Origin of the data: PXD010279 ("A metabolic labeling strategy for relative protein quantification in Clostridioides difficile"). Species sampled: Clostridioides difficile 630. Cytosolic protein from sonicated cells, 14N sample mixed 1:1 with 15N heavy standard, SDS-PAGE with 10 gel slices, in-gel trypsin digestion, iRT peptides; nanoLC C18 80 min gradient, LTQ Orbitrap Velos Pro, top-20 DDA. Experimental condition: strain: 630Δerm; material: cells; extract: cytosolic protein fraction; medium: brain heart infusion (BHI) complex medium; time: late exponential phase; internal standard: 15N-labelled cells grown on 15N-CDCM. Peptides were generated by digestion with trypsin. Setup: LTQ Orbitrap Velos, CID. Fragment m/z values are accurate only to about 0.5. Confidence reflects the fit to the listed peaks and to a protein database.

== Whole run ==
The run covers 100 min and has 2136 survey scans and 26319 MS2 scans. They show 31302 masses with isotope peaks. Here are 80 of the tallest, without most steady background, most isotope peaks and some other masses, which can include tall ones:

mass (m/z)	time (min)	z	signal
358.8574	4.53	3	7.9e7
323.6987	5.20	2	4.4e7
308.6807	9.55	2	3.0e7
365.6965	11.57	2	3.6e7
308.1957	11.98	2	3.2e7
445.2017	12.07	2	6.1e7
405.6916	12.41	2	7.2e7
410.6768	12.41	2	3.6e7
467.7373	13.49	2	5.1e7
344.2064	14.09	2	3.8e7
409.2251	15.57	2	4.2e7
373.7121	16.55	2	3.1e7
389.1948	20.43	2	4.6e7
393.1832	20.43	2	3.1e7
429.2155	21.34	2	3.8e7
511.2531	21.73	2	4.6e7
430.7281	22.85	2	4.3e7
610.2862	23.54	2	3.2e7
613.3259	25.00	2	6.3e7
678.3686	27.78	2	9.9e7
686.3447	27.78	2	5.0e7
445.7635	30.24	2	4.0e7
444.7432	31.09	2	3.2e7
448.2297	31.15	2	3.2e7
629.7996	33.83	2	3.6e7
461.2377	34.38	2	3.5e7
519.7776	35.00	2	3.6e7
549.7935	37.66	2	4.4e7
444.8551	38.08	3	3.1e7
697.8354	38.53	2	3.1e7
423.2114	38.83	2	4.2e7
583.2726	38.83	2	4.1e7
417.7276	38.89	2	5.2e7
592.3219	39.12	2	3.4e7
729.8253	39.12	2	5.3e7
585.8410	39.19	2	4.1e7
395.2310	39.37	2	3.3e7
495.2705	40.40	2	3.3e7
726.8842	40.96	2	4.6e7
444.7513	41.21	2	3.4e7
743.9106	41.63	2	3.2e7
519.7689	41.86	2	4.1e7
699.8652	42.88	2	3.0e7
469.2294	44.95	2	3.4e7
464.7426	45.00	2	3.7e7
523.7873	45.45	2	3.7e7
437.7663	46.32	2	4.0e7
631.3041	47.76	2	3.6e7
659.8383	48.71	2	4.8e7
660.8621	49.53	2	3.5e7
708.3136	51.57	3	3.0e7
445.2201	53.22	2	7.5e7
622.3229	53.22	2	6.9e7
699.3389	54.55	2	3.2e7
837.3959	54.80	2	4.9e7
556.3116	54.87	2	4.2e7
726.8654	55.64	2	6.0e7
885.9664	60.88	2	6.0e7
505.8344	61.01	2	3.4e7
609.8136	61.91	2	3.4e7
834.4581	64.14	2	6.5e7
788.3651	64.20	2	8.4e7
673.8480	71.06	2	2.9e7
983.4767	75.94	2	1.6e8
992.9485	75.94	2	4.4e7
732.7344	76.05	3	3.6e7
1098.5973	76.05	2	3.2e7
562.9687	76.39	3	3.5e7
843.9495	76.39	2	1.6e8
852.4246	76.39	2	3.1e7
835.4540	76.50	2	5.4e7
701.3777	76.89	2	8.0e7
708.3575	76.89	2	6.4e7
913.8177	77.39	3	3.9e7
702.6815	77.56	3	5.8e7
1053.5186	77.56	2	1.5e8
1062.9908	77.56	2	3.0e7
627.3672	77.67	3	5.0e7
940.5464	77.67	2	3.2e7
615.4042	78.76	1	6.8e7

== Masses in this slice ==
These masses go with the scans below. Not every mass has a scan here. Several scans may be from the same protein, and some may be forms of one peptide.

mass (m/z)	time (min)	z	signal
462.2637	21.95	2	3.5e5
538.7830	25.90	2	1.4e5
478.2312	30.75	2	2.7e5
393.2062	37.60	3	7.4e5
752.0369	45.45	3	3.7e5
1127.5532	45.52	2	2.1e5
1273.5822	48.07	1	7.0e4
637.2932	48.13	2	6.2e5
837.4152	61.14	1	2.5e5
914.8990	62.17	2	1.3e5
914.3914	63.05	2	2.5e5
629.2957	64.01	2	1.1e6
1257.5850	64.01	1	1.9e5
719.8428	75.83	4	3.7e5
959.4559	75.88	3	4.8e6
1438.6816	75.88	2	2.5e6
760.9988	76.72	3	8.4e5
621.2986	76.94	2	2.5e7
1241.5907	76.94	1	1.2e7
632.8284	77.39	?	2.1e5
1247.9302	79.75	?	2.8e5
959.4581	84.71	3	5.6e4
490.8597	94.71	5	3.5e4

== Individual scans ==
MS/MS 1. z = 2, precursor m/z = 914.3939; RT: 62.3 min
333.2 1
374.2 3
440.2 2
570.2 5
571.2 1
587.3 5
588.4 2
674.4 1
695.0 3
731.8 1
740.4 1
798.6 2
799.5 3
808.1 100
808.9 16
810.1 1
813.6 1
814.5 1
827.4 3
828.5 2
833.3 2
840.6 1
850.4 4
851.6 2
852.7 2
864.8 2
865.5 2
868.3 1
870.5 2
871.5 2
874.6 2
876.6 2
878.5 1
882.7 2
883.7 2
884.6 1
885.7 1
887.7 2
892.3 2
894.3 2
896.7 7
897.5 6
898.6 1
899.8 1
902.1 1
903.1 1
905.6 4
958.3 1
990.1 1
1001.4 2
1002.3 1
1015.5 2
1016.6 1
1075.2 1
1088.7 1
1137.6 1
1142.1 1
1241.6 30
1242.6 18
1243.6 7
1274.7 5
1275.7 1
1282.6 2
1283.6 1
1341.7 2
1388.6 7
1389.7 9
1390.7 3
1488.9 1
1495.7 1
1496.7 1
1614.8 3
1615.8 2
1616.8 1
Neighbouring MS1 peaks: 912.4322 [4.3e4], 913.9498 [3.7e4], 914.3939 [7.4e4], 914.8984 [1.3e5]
Peaks accounted for: 827.4 -> y6, 1015.5 -> y8 +GM, 1241.6 -> y10 +PE, 1388.6 -> y11 +F, 695.0 -> y11(2+), 1614.8 -> y13 +PE, 808.1 -> y13(2+), 587.3 -> b5, 870.5 -> b8 +PEG, 1001.4 -> b9 +M, 570.2 -> b5-NH3, 905.6 -> prec-H2O(2+), 571.2 -> b5-NH3 13C, 588.4 -> b5 13C, 828.5 -> y6 13C, 871.5 -> b8 13C, 1002.3 -> b9 13C, 1016.6 -> y8 13C, 1242.6 -> y10 13C, 1615.8 -> y13 13C
Best hit: VNPEFPEGMSYEDWK (99%)

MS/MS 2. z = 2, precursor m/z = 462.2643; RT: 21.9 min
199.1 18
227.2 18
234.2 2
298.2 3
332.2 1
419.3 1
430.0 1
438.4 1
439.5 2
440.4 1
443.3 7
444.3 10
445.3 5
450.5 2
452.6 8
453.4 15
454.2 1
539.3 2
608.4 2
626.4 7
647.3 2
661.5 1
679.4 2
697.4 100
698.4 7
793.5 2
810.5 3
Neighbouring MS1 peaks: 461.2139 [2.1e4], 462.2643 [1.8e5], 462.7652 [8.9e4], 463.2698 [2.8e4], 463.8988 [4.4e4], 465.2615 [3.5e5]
Peaks accounted for: 626.4 -> y5, 697.4 -> y6 +A, 810.5 -> y7 +I, 227.2 -> b2 +II, 298.2 -> b3 +A, 608.4 -> y5-H2O, 679.4 -> y6-H2O, 793.5 -> y7-NH3, 199.1 -> a2, 453.4 -> prec-H2O(2+), 698.4 -> y6 13C
Best hit: IIASTQYK (99%)

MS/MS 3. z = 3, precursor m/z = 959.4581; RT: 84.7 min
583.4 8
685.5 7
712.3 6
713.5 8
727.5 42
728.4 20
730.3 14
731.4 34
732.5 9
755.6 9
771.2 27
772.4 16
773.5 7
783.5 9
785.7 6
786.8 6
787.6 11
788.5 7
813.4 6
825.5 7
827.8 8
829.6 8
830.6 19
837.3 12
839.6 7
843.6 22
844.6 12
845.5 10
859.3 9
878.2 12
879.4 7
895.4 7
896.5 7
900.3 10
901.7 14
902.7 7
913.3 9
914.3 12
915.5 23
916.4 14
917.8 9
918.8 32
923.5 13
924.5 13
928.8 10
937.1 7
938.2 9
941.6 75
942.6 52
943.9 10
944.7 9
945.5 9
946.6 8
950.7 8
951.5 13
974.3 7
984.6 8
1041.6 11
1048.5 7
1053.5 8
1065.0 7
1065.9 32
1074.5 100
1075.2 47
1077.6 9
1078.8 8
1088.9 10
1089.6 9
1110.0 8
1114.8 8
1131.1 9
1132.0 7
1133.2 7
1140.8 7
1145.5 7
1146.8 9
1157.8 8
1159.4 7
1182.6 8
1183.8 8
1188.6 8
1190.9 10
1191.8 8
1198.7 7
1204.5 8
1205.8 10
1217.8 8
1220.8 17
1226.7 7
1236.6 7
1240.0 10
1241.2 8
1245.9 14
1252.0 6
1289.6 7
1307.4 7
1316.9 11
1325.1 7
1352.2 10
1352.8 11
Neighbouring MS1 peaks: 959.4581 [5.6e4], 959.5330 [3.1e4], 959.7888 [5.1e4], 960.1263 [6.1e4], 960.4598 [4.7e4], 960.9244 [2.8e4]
Peaks accounted for: 731.4 -> y6, 859.3 -> y7 +Q, 787.6 -> y13(2+), 918.8 -> y15(2+) +YV, 1074.5 -> y18(2+) +PTL, 730.3 -> b7, 1041.6 -> b10 +PTL, 1204.5 -> b11 +Y, 712.3 -> b7-H2O, 732.5 -> y6 13C
Best hit: DIEDSGIPTLYVEIDQQTQNNEQAR (90%)

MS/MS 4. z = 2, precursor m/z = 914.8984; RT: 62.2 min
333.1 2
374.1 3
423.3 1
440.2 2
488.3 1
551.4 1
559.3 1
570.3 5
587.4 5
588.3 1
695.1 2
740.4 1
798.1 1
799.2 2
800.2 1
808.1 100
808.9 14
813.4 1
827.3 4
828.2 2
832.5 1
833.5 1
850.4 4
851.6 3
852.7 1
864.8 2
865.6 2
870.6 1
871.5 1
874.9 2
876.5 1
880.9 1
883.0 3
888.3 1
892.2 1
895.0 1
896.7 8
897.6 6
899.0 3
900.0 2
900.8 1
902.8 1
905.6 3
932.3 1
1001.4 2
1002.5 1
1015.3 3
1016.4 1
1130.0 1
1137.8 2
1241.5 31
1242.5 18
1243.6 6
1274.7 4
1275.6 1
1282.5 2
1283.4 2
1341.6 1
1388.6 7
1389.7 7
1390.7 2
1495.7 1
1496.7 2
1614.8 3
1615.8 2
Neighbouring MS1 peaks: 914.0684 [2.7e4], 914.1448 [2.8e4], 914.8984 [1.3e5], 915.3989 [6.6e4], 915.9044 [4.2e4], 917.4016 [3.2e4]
Peaks accounted for: 827.3 -> y6, 1015.3 -> y8 +GM, 1241.5 -> y10 +PE, 1388.6 -> y11 +F, 695.1 -> y11(2+), 1614.8 -> y13 +PE, 808.1 -> y13(2+), 587.4 -> b5, 570.3 -> b5-NH3, 905.6 -> prec-H2O(2+), 588.3 -> b5 13C, 828.2 -> y6 13C, 1016.4 -> y8 13C, 1242.5 -> y10 13C, 1389.7 -> y11 13C, 1615.8 -> y13 13C
Best hit: VNPEFPEGMSYEDWK at M+1 (99%)

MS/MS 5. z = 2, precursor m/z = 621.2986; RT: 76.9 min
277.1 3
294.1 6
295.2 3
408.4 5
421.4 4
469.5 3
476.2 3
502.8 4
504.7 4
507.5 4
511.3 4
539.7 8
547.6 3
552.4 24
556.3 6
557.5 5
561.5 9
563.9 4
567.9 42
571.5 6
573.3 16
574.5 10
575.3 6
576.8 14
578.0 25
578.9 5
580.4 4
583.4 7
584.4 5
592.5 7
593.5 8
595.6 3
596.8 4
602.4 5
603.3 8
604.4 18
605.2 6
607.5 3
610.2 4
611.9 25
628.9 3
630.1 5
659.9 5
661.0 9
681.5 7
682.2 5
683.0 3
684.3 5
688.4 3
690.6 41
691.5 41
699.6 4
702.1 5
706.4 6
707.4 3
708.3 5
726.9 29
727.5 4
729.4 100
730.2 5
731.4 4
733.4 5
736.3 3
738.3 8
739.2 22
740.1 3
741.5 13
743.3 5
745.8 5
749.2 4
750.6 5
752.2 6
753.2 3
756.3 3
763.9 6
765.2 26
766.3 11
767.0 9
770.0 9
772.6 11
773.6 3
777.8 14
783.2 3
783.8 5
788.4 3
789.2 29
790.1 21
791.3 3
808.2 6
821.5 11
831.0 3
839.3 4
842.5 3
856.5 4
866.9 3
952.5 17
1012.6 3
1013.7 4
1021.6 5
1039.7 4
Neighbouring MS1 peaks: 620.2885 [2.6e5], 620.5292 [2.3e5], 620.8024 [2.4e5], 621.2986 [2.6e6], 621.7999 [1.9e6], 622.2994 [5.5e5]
Peaks accounted for: 421.4 -> y4, 552.4 -> y5 +M, 681.5 -> y6 +E, 561.5 -> b5, 690.6 -> b6 +E, 821.5 -> b7 +M, 952.5 -> b8 +M, 1021.6 -> b9-H2O
Best hit: IQTFAEMMSLA (90%)

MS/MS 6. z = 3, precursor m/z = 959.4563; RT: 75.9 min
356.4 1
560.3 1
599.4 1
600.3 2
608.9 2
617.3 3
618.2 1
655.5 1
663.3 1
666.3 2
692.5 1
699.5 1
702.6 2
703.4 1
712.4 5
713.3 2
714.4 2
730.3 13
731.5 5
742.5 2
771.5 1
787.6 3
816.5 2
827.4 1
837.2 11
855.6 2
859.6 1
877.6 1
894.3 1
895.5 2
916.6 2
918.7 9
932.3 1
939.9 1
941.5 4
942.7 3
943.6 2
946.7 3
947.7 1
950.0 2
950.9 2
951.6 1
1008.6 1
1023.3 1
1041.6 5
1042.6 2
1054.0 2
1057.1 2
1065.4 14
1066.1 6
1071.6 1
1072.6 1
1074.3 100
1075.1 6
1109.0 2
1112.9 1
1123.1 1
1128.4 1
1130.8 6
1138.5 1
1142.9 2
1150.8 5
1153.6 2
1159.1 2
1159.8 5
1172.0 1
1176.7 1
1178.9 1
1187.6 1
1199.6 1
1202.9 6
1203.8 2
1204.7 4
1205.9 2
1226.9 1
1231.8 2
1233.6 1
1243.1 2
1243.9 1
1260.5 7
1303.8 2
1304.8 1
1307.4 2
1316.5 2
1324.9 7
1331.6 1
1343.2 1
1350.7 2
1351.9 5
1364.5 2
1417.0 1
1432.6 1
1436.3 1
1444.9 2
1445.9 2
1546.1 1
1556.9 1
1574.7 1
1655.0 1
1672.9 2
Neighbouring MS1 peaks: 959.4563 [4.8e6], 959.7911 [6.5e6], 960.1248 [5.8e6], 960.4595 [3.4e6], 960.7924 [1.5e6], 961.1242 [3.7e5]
The same precursor as scan 3, but 9 min earlier. The peaks in common include that scan's b7, b10, b11, y13(2+), y15(2+) and y18(2+).
Peaks accounted for: 608.9 -> y10(2+), 666.3 -> y11(2+) +D, 787.6 -> y13(2+) +EI, 837.2 -> y14(2+) +V, 918.7 -> y15(2+) +Y, 1074.3 -> y18(2+) +PTL, 1202.9 -> y21(2+) +SGI, 1260.5 -> y22(2+) +D, 1324.9 -> y23(2+) +E, 730.3 -> b7, 1041.6 -> b10 +PTL, 1204.7 -> b11 +Y, 1303.8 -> b12 +V, 1351.9 -> b24(2+), 712.4 -> b7-H2O, 1243.1 -> b22-H2O(2+), 1307.4 -> b23-H2O(2+), 713.3 -> b7-H2O 13C, 1042.6 -> b10 13C, 1304.8 -> b12 13C
Best hit: DIEDSGIPTLYVEIDQQTQNNEQAR (99%)

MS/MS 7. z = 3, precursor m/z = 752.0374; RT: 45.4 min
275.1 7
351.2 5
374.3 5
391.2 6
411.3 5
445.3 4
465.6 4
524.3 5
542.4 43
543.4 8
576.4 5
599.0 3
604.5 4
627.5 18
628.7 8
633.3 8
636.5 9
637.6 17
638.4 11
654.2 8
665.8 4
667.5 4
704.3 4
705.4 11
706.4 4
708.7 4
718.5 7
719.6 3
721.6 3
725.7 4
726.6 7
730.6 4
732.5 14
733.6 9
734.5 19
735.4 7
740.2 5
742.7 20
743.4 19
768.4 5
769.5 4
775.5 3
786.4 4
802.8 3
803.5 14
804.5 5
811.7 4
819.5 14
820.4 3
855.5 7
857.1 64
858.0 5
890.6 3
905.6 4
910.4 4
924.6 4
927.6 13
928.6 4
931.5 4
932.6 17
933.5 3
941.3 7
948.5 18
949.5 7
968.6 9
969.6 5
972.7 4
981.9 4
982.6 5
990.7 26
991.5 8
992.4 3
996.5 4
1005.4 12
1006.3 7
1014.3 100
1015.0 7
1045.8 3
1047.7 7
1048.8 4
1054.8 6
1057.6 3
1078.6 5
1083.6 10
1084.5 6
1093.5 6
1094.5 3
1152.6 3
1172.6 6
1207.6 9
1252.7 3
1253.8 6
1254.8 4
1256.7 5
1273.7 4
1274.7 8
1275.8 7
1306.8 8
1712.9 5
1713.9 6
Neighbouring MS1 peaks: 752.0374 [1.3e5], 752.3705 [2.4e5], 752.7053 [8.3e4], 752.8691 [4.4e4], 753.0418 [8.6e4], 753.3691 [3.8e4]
Peaks accounted for: 445.3 -> y4, 542.4 -> y5 +P, 705.4 -> y6 +Y, 819.5 -> y7 +N, 948.5 -> y8 +E, 1047.7 -> y9 +V, 726.6 -> y13(2+), 811.7 -> y15(2+) +VA, 932.6 -> y18(2+) +GGQ, 1014.3 -> y19(2+) +Y, 391.2 -> b3 +NIY, 633.3 -> b6 +GGQ, 732.5 -> b7 +V, 803.5 -> b8 +A, 890.6 -> b9 +S, 1078.6 -> b11 +TS, 1207.6 -> b12 +E, 604.5 -> b12(2+), 1306.8 -> b13 +V, 654.2 -> b13(2+), 1712.9 -> b16 +ENY, 857.1 -> b16(2+), 905.6 -> b17(2+) +P, 990.7 -> b19(2+) +AV, 931.5 -> y8-NH3, 786.4 -> b8-NH3, 543.4 -> y5 13C, 706.4 -> y6 13C, 733.6 -> b7 13C, 804.5 -> b8 13C, 820.4 -> y7 13C, 949.5 -> y8 13C, 1048.8 -> y9 13C, 1713.9 -> b16 13C
Best hit: NIYGGQVASTSEVENYPAVQK (99%)

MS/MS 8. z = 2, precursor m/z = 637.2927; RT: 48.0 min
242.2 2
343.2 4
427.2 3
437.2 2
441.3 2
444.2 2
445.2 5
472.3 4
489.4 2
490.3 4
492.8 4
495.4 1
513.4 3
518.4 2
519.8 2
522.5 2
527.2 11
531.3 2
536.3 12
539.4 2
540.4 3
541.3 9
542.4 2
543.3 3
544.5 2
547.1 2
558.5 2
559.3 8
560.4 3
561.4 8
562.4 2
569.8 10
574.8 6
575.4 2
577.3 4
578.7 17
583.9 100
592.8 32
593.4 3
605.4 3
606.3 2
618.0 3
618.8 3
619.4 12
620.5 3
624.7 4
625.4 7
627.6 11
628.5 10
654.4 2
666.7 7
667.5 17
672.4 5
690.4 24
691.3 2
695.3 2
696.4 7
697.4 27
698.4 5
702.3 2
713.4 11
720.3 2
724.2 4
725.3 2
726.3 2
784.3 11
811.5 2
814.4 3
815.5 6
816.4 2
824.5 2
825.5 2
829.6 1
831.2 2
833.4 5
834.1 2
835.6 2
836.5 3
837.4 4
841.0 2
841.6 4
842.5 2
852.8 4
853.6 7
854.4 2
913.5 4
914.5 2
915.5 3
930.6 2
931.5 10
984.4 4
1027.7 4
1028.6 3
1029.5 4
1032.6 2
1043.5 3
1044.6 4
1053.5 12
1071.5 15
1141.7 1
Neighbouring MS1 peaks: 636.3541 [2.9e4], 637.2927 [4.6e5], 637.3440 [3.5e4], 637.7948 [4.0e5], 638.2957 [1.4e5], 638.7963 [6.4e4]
Relative to scan 5, this peptide measures about 31.99 Da heavier. The peaks in common include scan 5's b5 and b6. Moved by the same mass: that scan's b8 to 984.4, y6 to 713.4.
Peaks accounted for: 437.2 -> y4, 713.4 -> y6 +EM[Oxidation], 784.3 -> y7 +A, 931.5 -> y8 +F, 242.2 -> b2 +IQ, 343.2 -> b3 +T, 490.3 -> b4 +F, 561.4 -> b5 +A, 690.4 -> b6 +E, 837.4 -> b7 +M[Oxidation], 984.4 -> b8 +M[Oxidation], 1071.5 -> b9 +S, 695.3 -> y6-H2O, 913.5 -> y8-H2O, 472.3 -> b4-H2O, 543.3 -> b5-H2O, 672.4 -> b6-H2O, 1053.5 -> b9-H2O, 1043.5 -> a9, 562.4 -> b5 13C, 691.3 -> b6 13C, 914.5 -> y8-H2O 13C
Best hit: IQTFAEM[Oxidation]M[Oxidation]SLA (99%)

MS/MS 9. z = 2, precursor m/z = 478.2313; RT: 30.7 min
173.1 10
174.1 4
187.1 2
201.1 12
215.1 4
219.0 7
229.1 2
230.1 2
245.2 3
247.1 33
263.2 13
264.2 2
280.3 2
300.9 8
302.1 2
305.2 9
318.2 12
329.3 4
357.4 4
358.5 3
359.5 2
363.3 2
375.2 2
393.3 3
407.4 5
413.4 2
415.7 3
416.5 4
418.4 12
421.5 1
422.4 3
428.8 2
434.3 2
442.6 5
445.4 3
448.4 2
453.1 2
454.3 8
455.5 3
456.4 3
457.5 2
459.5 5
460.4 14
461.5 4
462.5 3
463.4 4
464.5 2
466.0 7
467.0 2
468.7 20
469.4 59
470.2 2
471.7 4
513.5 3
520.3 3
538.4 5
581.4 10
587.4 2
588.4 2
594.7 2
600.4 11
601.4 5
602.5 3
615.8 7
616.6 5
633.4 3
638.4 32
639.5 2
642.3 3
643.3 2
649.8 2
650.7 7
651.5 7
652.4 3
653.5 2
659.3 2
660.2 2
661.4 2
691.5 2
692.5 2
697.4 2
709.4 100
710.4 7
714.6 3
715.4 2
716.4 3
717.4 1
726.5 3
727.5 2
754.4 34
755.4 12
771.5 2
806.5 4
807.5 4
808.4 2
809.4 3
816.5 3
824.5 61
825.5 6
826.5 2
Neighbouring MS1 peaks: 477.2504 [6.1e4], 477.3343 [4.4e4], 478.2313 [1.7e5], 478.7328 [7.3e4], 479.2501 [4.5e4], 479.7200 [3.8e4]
Peaks accounted for: 305.2 -> y3 +GTK, 418.4 -> y4 +I, 581.4 -> y5 +Y, 638.4 -> y6 +G, 709.4 -> y7 +A, 824.5 -> y8 +D, 247.1 -> b2 +MD, 318.2 -> b3 +A, 375.2 -> b4 +G, 538.4 -> b5 +Y, 651.5 -> b6 +I, 809.4 -> b8 +GT, 806.5 -> y8-H2O, 633.4 -> b6-H2O, 219.0 -> a2, 469.4 -> prec-H2O(2+), 639.5 -> y6 13C, 652.4 -> b6 13C, 710.4 -> y7 13C, 825.5 -> y8 13C
Best hit: MDAGYIGTK (99%)

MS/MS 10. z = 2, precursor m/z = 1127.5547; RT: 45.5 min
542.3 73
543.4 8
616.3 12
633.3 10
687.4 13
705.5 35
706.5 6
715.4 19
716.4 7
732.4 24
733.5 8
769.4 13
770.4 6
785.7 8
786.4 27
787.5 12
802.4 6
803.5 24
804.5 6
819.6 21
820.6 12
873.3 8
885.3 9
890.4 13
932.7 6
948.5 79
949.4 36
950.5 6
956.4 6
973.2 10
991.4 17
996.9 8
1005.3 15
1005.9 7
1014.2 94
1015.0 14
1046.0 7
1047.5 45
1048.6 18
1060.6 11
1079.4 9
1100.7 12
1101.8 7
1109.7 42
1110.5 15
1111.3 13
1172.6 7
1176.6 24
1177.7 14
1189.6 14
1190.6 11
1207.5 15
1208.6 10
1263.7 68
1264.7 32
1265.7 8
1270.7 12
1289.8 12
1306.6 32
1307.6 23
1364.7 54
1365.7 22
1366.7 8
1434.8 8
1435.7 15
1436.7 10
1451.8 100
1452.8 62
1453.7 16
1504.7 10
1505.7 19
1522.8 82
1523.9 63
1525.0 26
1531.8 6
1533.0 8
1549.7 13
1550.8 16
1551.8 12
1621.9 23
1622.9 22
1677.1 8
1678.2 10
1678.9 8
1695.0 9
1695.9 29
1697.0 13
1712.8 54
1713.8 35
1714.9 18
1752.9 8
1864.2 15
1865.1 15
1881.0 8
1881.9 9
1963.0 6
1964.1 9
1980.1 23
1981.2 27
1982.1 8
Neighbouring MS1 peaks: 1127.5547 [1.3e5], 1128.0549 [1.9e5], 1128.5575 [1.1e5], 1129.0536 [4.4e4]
The same neutral mass as scan 7, at another charge and at about the same time. Shared peaks include scan 7's b16, y5, y6, y7, y8, y9, y18(2+) and y19(2+).
Peaks accounted for: 542.3 -> y5, 705.5 -> y6 +Y, 819.6 -> y7 +N, 948.5 -> y8 +E, 1047.5 -> y9 +V, 1176.6 -> y10 +E, 1263.7 -> y11 +S, 1364.7 -> y12 +T, 1451.8 -> y13 +S, 1522.8 -> y14 +A, 1621.9 -> y15 +V, 932.7 -> y18(2+) +GGQ, 1014.2 -> y19(2+) +Y, 633.3 -> b6, 732.4 -> b7 +V, 803.5 -> b8 +A, 890.4 -> b9 +S, 991.4 -> b10 +T, 1207.5 -> b12 +SE, 1306.6 -> b13 +V, 1435.7 -> b14 +E, 1549.7 -> b15 +N, 1712.8 -> b16 +Y, 1881.0 -> b18 +PA, 1980.1 -> b19 +V, 687.4 -> y6-H2O, 1434.8 -> y13-NH3, 1505.7 -> y14-NH3, 616.3 -> b6-NH3, 715.4 -> b7-NH3, 786.4 -> b8-NH3, 873.3 -> b9-NH3, 1060.6 -> b11-H2O, 1189.6 -> b12-H2O, 1531.8 -> b15-H2O, 1963.0 -> b19-NH3, 543.4 -> y5 13C, 706.5 -> y6 13C, 716.4 -> b7-NH3 13C, 733.5 -> b7 13C, 787.5 -> b8-NH3 13C, 804.5 -> b8 13C, 820.6 -> y7 13C, 949.4 -> y8 13C, 1048.6 -> y9 13C, 1177.7 -> y10 13C, 1190.6 -> b12-H2O 13C, 1208.6 -> b12 13C, 1264.7 -> y11 13C, 1307.6 -> b13 13C, 1365.7 -> y12 13C, 1436.7 -> b14 13C, 1452.8 -> y13 13C, 1523.9 -> y14 13C, 1622.9 -> y15 13C, 1713.8 -> b16 13C, 1881.9 -> b18 13C, 1964.1 -> b19-NH3 13C, 1981.2 -> b19 13C
Best hit: NIYGGQVASTSEVENYPAVQK (99%)

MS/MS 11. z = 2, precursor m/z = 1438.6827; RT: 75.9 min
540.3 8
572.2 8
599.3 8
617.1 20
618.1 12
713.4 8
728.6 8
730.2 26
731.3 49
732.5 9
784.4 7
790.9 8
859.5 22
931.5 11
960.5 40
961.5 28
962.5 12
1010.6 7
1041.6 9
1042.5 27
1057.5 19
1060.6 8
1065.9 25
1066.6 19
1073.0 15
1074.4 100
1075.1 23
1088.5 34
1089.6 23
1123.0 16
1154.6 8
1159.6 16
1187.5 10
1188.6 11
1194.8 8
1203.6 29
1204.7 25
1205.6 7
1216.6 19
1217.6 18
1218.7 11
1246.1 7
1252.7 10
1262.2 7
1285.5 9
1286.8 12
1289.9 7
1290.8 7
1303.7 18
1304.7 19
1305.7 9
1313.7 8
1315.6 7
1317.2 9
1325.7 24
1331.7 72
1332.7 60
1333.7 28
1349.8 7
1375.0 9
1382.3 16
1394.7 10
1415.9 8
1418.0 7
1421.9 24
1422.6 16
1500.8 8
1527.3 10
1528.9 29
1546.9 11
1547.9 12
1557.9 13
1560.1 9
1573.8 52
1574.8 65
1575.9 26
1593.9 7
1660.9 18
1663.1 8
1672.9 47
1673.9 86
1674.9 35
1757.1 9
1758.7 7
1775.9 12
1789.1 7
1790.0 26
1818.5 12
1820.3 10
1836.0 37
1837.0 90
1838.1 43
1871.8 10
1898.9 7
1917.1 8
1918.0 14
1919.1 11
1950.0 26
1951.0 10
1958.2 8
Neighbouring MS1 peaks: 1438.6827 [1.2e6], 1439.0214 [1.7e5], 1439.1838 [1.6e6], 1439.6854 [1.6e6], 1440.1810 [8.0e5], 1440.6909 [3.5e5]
Same neutral mass as scan 3, at another charge, but 9 min earlier. The peaks in common include that scan's b7, b10, y6, y7 and y18(2+).
Peaks accounted for: 731.3 -> y6, 859.5 -> y7 +Q, 960.5 -> y8 +T, 1088.5 -> y9 +Q, 1216.6 -> y10 +Q, 1331.7 -> y11 +D, 1573.8 -> y13 +EI, 1672.9 -> y14 +V, 1836.0 -> y15 +Y, 1074.4 -> y18(2+) +PTL, 730.2 -> b7, 1041.6 -> b10 +PTL, 1303.7 -> b12 +YV, 1660.9 -> b15 +EID, 1789.1 -> b16 +Q, 1917.1 -> b17 +Q, 1313.7 -> y11-H2O, 1898.9 -> b17-H2O, 599.3 -> b6-H2O or y5-H2O, 617.1 -> b6 or y5, 732.5 -> y6 13C, 961.5 -> y8 13C, 1089.6 -> y9 13C, 1217.6 -> y10 13C, 1332.7 -> y11 13C
Best hit: DIEDSGIPTLYVEIDQQTQNNEQAR (90%)

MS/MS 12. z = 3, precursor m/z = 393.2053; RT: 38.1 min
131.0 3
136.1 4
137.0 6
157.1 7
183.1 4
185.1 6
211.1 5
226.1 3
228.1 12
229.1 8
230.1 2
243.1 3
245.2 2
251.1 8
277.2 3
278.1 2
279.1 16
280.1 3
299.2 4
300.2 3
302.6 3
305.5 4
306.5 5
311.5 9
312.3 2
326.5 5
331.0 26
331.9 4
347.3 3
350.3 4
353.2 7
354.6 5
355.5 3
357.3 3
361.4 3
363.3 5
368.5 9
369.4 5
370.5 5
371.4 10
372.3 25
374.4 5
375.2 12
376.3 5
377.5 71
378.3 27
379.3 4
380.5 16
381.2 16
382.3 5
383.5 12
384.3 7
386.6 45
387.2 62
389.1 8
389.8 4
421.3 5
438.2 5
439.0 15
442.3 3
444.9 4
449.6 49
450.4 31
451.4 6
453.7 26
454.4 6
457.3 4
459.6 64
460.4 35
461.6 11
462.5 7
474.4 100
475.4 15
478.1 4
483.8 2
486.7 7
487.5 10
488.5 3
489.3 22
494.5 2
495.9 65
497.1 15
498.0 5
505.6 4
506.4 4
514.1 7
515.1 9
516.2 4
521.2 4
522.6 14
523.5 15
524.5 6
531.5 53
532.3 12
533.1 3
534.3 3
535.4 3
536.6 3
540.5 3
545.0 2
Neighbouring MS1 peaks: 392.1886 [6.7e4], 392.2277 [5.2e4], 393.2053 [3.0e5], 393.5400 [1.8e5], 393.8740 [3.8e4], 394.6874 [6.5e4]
Peaks accounted for: nothing assigned
Best hit: no peptide assigned

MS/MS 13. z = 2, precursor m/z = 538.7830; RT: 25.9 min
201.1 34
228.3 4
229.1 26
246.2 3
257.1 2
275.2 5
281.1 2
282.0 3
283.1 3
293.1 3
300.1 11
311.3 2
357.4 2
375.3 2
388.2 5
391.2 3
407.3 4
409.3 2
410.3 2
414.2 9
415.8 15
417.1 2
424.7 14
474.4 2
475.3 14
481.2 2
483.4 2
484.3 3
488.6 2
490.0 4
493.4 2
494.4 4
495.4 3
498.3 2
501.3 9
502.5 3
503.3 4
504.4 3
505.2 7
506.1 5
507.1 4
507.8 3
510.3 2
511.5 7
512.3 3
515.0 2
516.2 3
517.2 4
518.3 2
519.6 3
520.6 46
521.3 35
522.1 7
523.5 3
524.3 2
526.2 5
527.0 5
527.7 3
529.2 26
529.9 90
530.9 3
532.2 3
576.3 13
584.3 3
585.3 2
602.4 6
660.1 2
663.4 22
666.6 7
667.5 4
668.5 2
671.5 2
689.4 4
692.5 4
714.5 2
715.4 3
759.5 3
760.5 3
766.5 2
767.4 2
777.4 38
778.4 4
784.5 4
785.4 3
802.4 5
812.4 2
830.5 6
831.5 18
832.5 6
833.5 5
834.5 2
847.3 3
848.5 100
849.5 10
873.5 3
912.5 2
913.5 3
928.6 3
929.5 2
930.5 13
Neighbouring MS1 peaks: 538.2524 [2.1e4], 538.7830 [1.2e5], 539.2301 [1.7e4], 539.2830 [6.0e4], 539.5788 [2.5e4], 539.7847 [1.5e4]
Peaks accounted for: 275.2 -> y2 +QK, 388.2 -> y3 +I, 475.3 -> y4 +S, 576.3 -> y5 +T, 663.4 -> y6 +S, 777.4 -> y7 +N, 848.5 -> y8 +A, 424.7 -> y8(2+), 229.1 -> b2 +DI, 300.1 -> b3 +A, 414.2 -> b4 +N, 501.3 -> b5 +S, 602.4 -> b6 +T, 689.4 -> b7 +S, 802.4 -> b8 +I, 930.5 -> b9 +Q, 831.5 -> y8-NH3, 415.8 -> y8-H2O(2+), 584.3 -> b6-H2O, 784.5 -> b8-H2O, 912.5 -> b9-H2O, 913.5 -> b9-NH3, 201.1 -> a2, 529.9 -> prec-H2O(2+), 778.4 -> y7 13C, 832.5 -> y8-NH3 13C, 849.5 -> y8 13C
Best hit: DIANSTSIQK (99%)

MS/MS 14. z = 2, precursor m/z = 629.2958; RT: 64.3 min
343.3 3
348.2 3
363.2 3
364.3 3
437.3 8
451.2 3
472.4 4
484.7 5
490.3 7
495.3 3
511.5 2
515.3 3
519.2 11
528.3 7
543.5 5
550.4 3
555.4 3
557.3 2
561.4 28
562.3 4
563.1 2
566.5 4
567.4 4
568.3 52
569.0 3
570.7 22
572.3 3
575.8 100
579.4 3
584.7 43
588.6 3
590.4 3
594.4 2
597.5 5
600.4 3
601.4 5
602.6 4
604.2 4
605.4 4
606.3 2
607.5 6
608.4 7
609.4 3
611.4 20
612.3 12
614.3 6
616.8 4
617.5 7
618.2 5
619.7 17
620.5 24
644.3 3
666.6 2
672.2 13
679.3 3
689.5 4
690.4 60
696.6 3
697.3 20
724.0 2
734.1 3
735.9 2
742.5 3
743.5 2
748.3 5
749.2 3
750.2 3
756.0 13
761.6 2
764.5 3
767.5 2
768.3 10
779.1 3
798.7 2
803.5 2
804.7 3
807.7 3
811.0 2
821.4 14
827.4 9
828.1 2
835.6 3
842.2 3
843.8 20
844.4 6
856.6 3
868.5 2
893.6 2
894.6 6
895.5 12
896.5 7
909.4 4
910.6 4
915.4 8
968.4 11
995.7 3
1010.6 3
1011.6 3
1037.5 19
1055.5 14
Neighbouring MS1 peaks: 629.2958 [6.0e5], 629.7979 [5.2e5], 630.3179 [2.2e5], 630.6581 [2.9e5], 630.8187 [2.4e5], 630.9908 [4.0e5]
Against scan 8, this peptide measures about 15.99 Da lighter. The peaks in common include scan 8's b3, b4, b5, b6 and y4. Moved by the same mass: that scan's b7 to 821.4, b8 to 968.4, b9 to 1055.5, y6 to 697.3, y7 to 768.3.
Peaks accounted for: 437.3 -> y4, 568.3 -> y5 +M, 697.3 -> y6 +E, 768.3 -> y7 +A, 915.4 -> y8 +F, 343.3 -> b3 +IQT, 490.3 -> b4 +F, 561.4 -> b5 +A, 690.4 -> b6 +E, 821.4 -> b7 +M, 968.4 -> b8 +M[Oxidation], 1055.5 -> b9 +S, 679.3 -> y6-H2O, 472.4 -> b4-H2O, 1037.5 -> b9-H2O, 620.5 -> prec-H2O(2+), 562.3 -> b5 13C
Best hit: IQTFAEMM[Oxidation]SLA (99%)

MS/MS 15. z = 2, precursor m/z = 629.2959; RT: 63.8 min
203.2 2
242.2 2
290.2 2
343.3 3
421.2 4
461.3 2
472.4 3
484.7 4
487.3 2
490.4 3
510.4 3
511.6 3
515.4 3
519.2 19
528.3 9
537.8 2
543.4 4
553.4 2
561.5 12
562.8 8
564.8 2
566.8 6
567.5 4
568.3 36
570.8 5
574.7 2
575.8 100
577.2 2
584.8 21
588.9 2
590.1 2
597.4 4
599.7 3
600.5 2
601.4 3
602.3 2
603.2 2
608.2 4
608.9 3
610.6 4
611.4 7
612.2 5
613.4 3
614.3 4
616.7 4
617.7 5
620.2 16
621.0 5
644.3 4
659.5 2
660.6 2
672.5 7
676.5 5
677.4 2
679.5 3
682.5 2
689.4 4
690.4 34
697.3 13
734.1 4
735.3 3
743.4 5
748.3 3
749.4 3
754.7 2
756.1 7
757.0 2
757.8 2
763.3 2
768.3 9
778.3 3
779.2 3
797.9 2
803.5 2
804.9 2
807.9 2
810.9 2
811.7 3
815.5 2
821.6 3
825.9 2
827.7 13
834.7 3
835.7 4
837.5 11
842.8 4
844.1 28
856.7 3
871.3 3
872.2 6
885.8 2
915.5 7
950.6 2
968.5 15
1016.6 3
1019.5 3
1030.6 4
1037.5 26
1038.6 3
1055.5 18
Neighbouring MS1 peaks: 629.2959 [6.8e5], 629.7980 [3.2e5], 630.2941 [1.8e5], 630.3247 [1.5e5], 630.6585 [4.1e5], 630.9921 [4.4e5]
The same precursor as scan 14 and at about the same time. A modification may sit on another residue here, which would move the fragments between the two sites. Recurring here: that scan's b5, b6, b8, b9, y5, y6, y7 and y8.
Peaks accounted for: 203.2 -> y2 +LA, 421.2 -> y4 +MS, 568.3 -> y5 +M[Oxidation], 697.3 -> y6 +E, 768.3 -> y7 +A, 915.5 -> y8 +F, 343.3 -> b3 +IQT, 490.4 -> b4 +F, 561.5 -> b5 +A, 690.4 -> b6 +E, 837.5 -> b7 +M[Oxidation], 968.5 -> b8 +M, 1055.5 -> b9 +S, 472.4 -> b4-H2O, 543.4 -> b5-H2O, 672.5 -> b6-H2O, 1037.5 -> b9-H2O, 620.2 -> prec-H2O(2+)
Best hit: IQTFAEM[Oxidation]MSLA (85%); alternatively IQTFAEMM[Oxidation]SLA (10%)
The peaks do not settle the modification site.

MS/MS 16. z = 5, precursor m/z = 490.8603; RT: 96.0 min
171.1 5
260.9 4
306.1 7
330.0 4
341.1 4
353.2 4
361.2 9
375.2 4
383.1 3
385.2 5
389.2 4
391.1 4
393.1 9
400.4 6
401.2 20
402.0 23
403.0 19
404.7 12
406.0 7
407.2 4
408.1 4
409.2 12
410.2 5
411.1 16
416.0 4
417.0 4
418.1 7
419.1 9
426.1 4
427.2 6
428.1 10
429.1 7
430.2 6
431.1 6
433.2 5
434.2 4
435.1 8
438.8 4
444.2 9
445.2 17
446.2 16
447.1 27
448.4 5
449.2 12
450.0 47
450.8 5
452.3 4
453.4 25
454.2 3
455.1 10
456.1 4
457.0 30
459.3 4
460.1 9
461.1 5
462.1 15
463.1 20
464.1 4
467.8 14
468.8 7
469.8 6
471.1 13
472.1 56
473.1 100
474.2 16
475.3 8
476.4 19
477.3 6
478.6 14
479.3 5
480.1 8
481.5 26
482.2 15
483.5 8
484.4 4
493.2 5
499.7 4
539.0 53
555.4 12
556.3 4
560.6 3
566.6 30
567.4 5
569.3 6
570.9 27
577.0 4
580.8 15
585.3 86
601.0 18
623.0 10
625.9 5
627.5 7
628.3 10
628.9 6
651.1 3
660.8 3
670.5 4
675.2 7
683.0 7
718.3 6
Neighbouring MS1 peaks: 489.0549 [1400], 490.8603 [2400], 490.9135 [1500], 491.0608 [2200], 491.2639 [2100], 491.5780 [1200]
Peaks accounted for: nothing assigned
Best hit: unknown

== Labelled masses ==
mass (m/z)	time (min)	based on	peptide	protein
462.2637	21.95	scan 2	IIASTQYK	ABC-type transport system,nitrate/sulfonate/taurine extracellular solute-binding protein (Q185N5)
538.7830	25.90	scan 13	DIANSTSIQK	cwp19
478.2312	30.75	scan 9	MDAGYIGTK	ABC-type transport system,nitrate/sulfonate/taurine extracellular solute-binding protein (Q185N5)
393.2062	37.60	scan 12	no label	-
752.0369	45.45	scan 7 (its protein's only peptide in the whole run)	NIYGGQVASTSEVENYPAVQK	trxB2 (rests on one peptide)
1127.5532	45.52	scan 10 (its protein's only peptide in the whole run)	NIYGGQVASTSEVENYPAVQK	trxB2 (rests on one peptide)
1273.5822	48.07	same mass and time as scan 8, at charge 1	IQTFAEM[Oxidation]M[Oxidation]SLA	hadC
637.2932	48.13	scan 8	IQTFAEM[Oxidation]M[Oxidation]SLA	hadC
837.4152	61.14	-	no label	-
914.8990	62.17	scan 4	VNPEFPEGMSYEDWK at M+1	ABC-type transport system,nitrate/sulfonate/taurine extracellular solute-binding protein (Q185N5)
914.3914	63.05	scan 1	VNPEFPEGMSYEDWK	ABC-type transport system,nitrate/sulfonate/taurine extracellular solute-binding protein (Q185N5)
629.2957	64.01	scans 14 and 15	IQTFAEMM[Oxidation]SLA	hadC
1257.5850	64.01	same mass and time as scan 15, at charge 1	IQTFAEM[Oxidation]MSLA (site uncertain)	hadC
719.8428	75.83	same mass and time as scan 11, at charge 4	DIEDSGIPTLYVEIDQQTQNNEQAR	hadC
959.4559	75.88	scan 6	DIEDSGIPTLYVEIDQQTQNNEQAR	hadC
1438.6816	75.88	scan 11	DIEDSGIPTLYVEIDQQTQNNEQAR	hadC
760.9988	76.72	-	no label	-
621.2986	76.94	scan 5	IQTFAEMMSLA	hadC
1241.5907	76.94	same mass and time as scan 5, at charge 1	IQTFAEMMSLA	hadC
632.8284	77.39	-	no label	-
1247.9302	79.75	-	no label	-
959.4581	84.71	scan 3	DIEDSGIPTLYVEIDQQTQNNEQAR	hadC
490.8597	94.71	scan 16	no label	-

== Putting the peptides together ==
- Scans 1, 2, 4 and 9: 3 peptides of ABC-type transport system,nitrate/sulfonate/taurine extracellular solute-binding protein (CD630_23650, Q185N5). These scans cover residues 89-97, 207-214 and 345-359 of its 363 residues.
- Scans 3, 5, 6, 8, 11, 14 and 15: 2 peptides of (R)-2-hydroxyisocaproyl-CoA dehydratase beta subunit (hadC, Q5U923). These scans cover residues 338-362 and 365-375 of its 375 residues.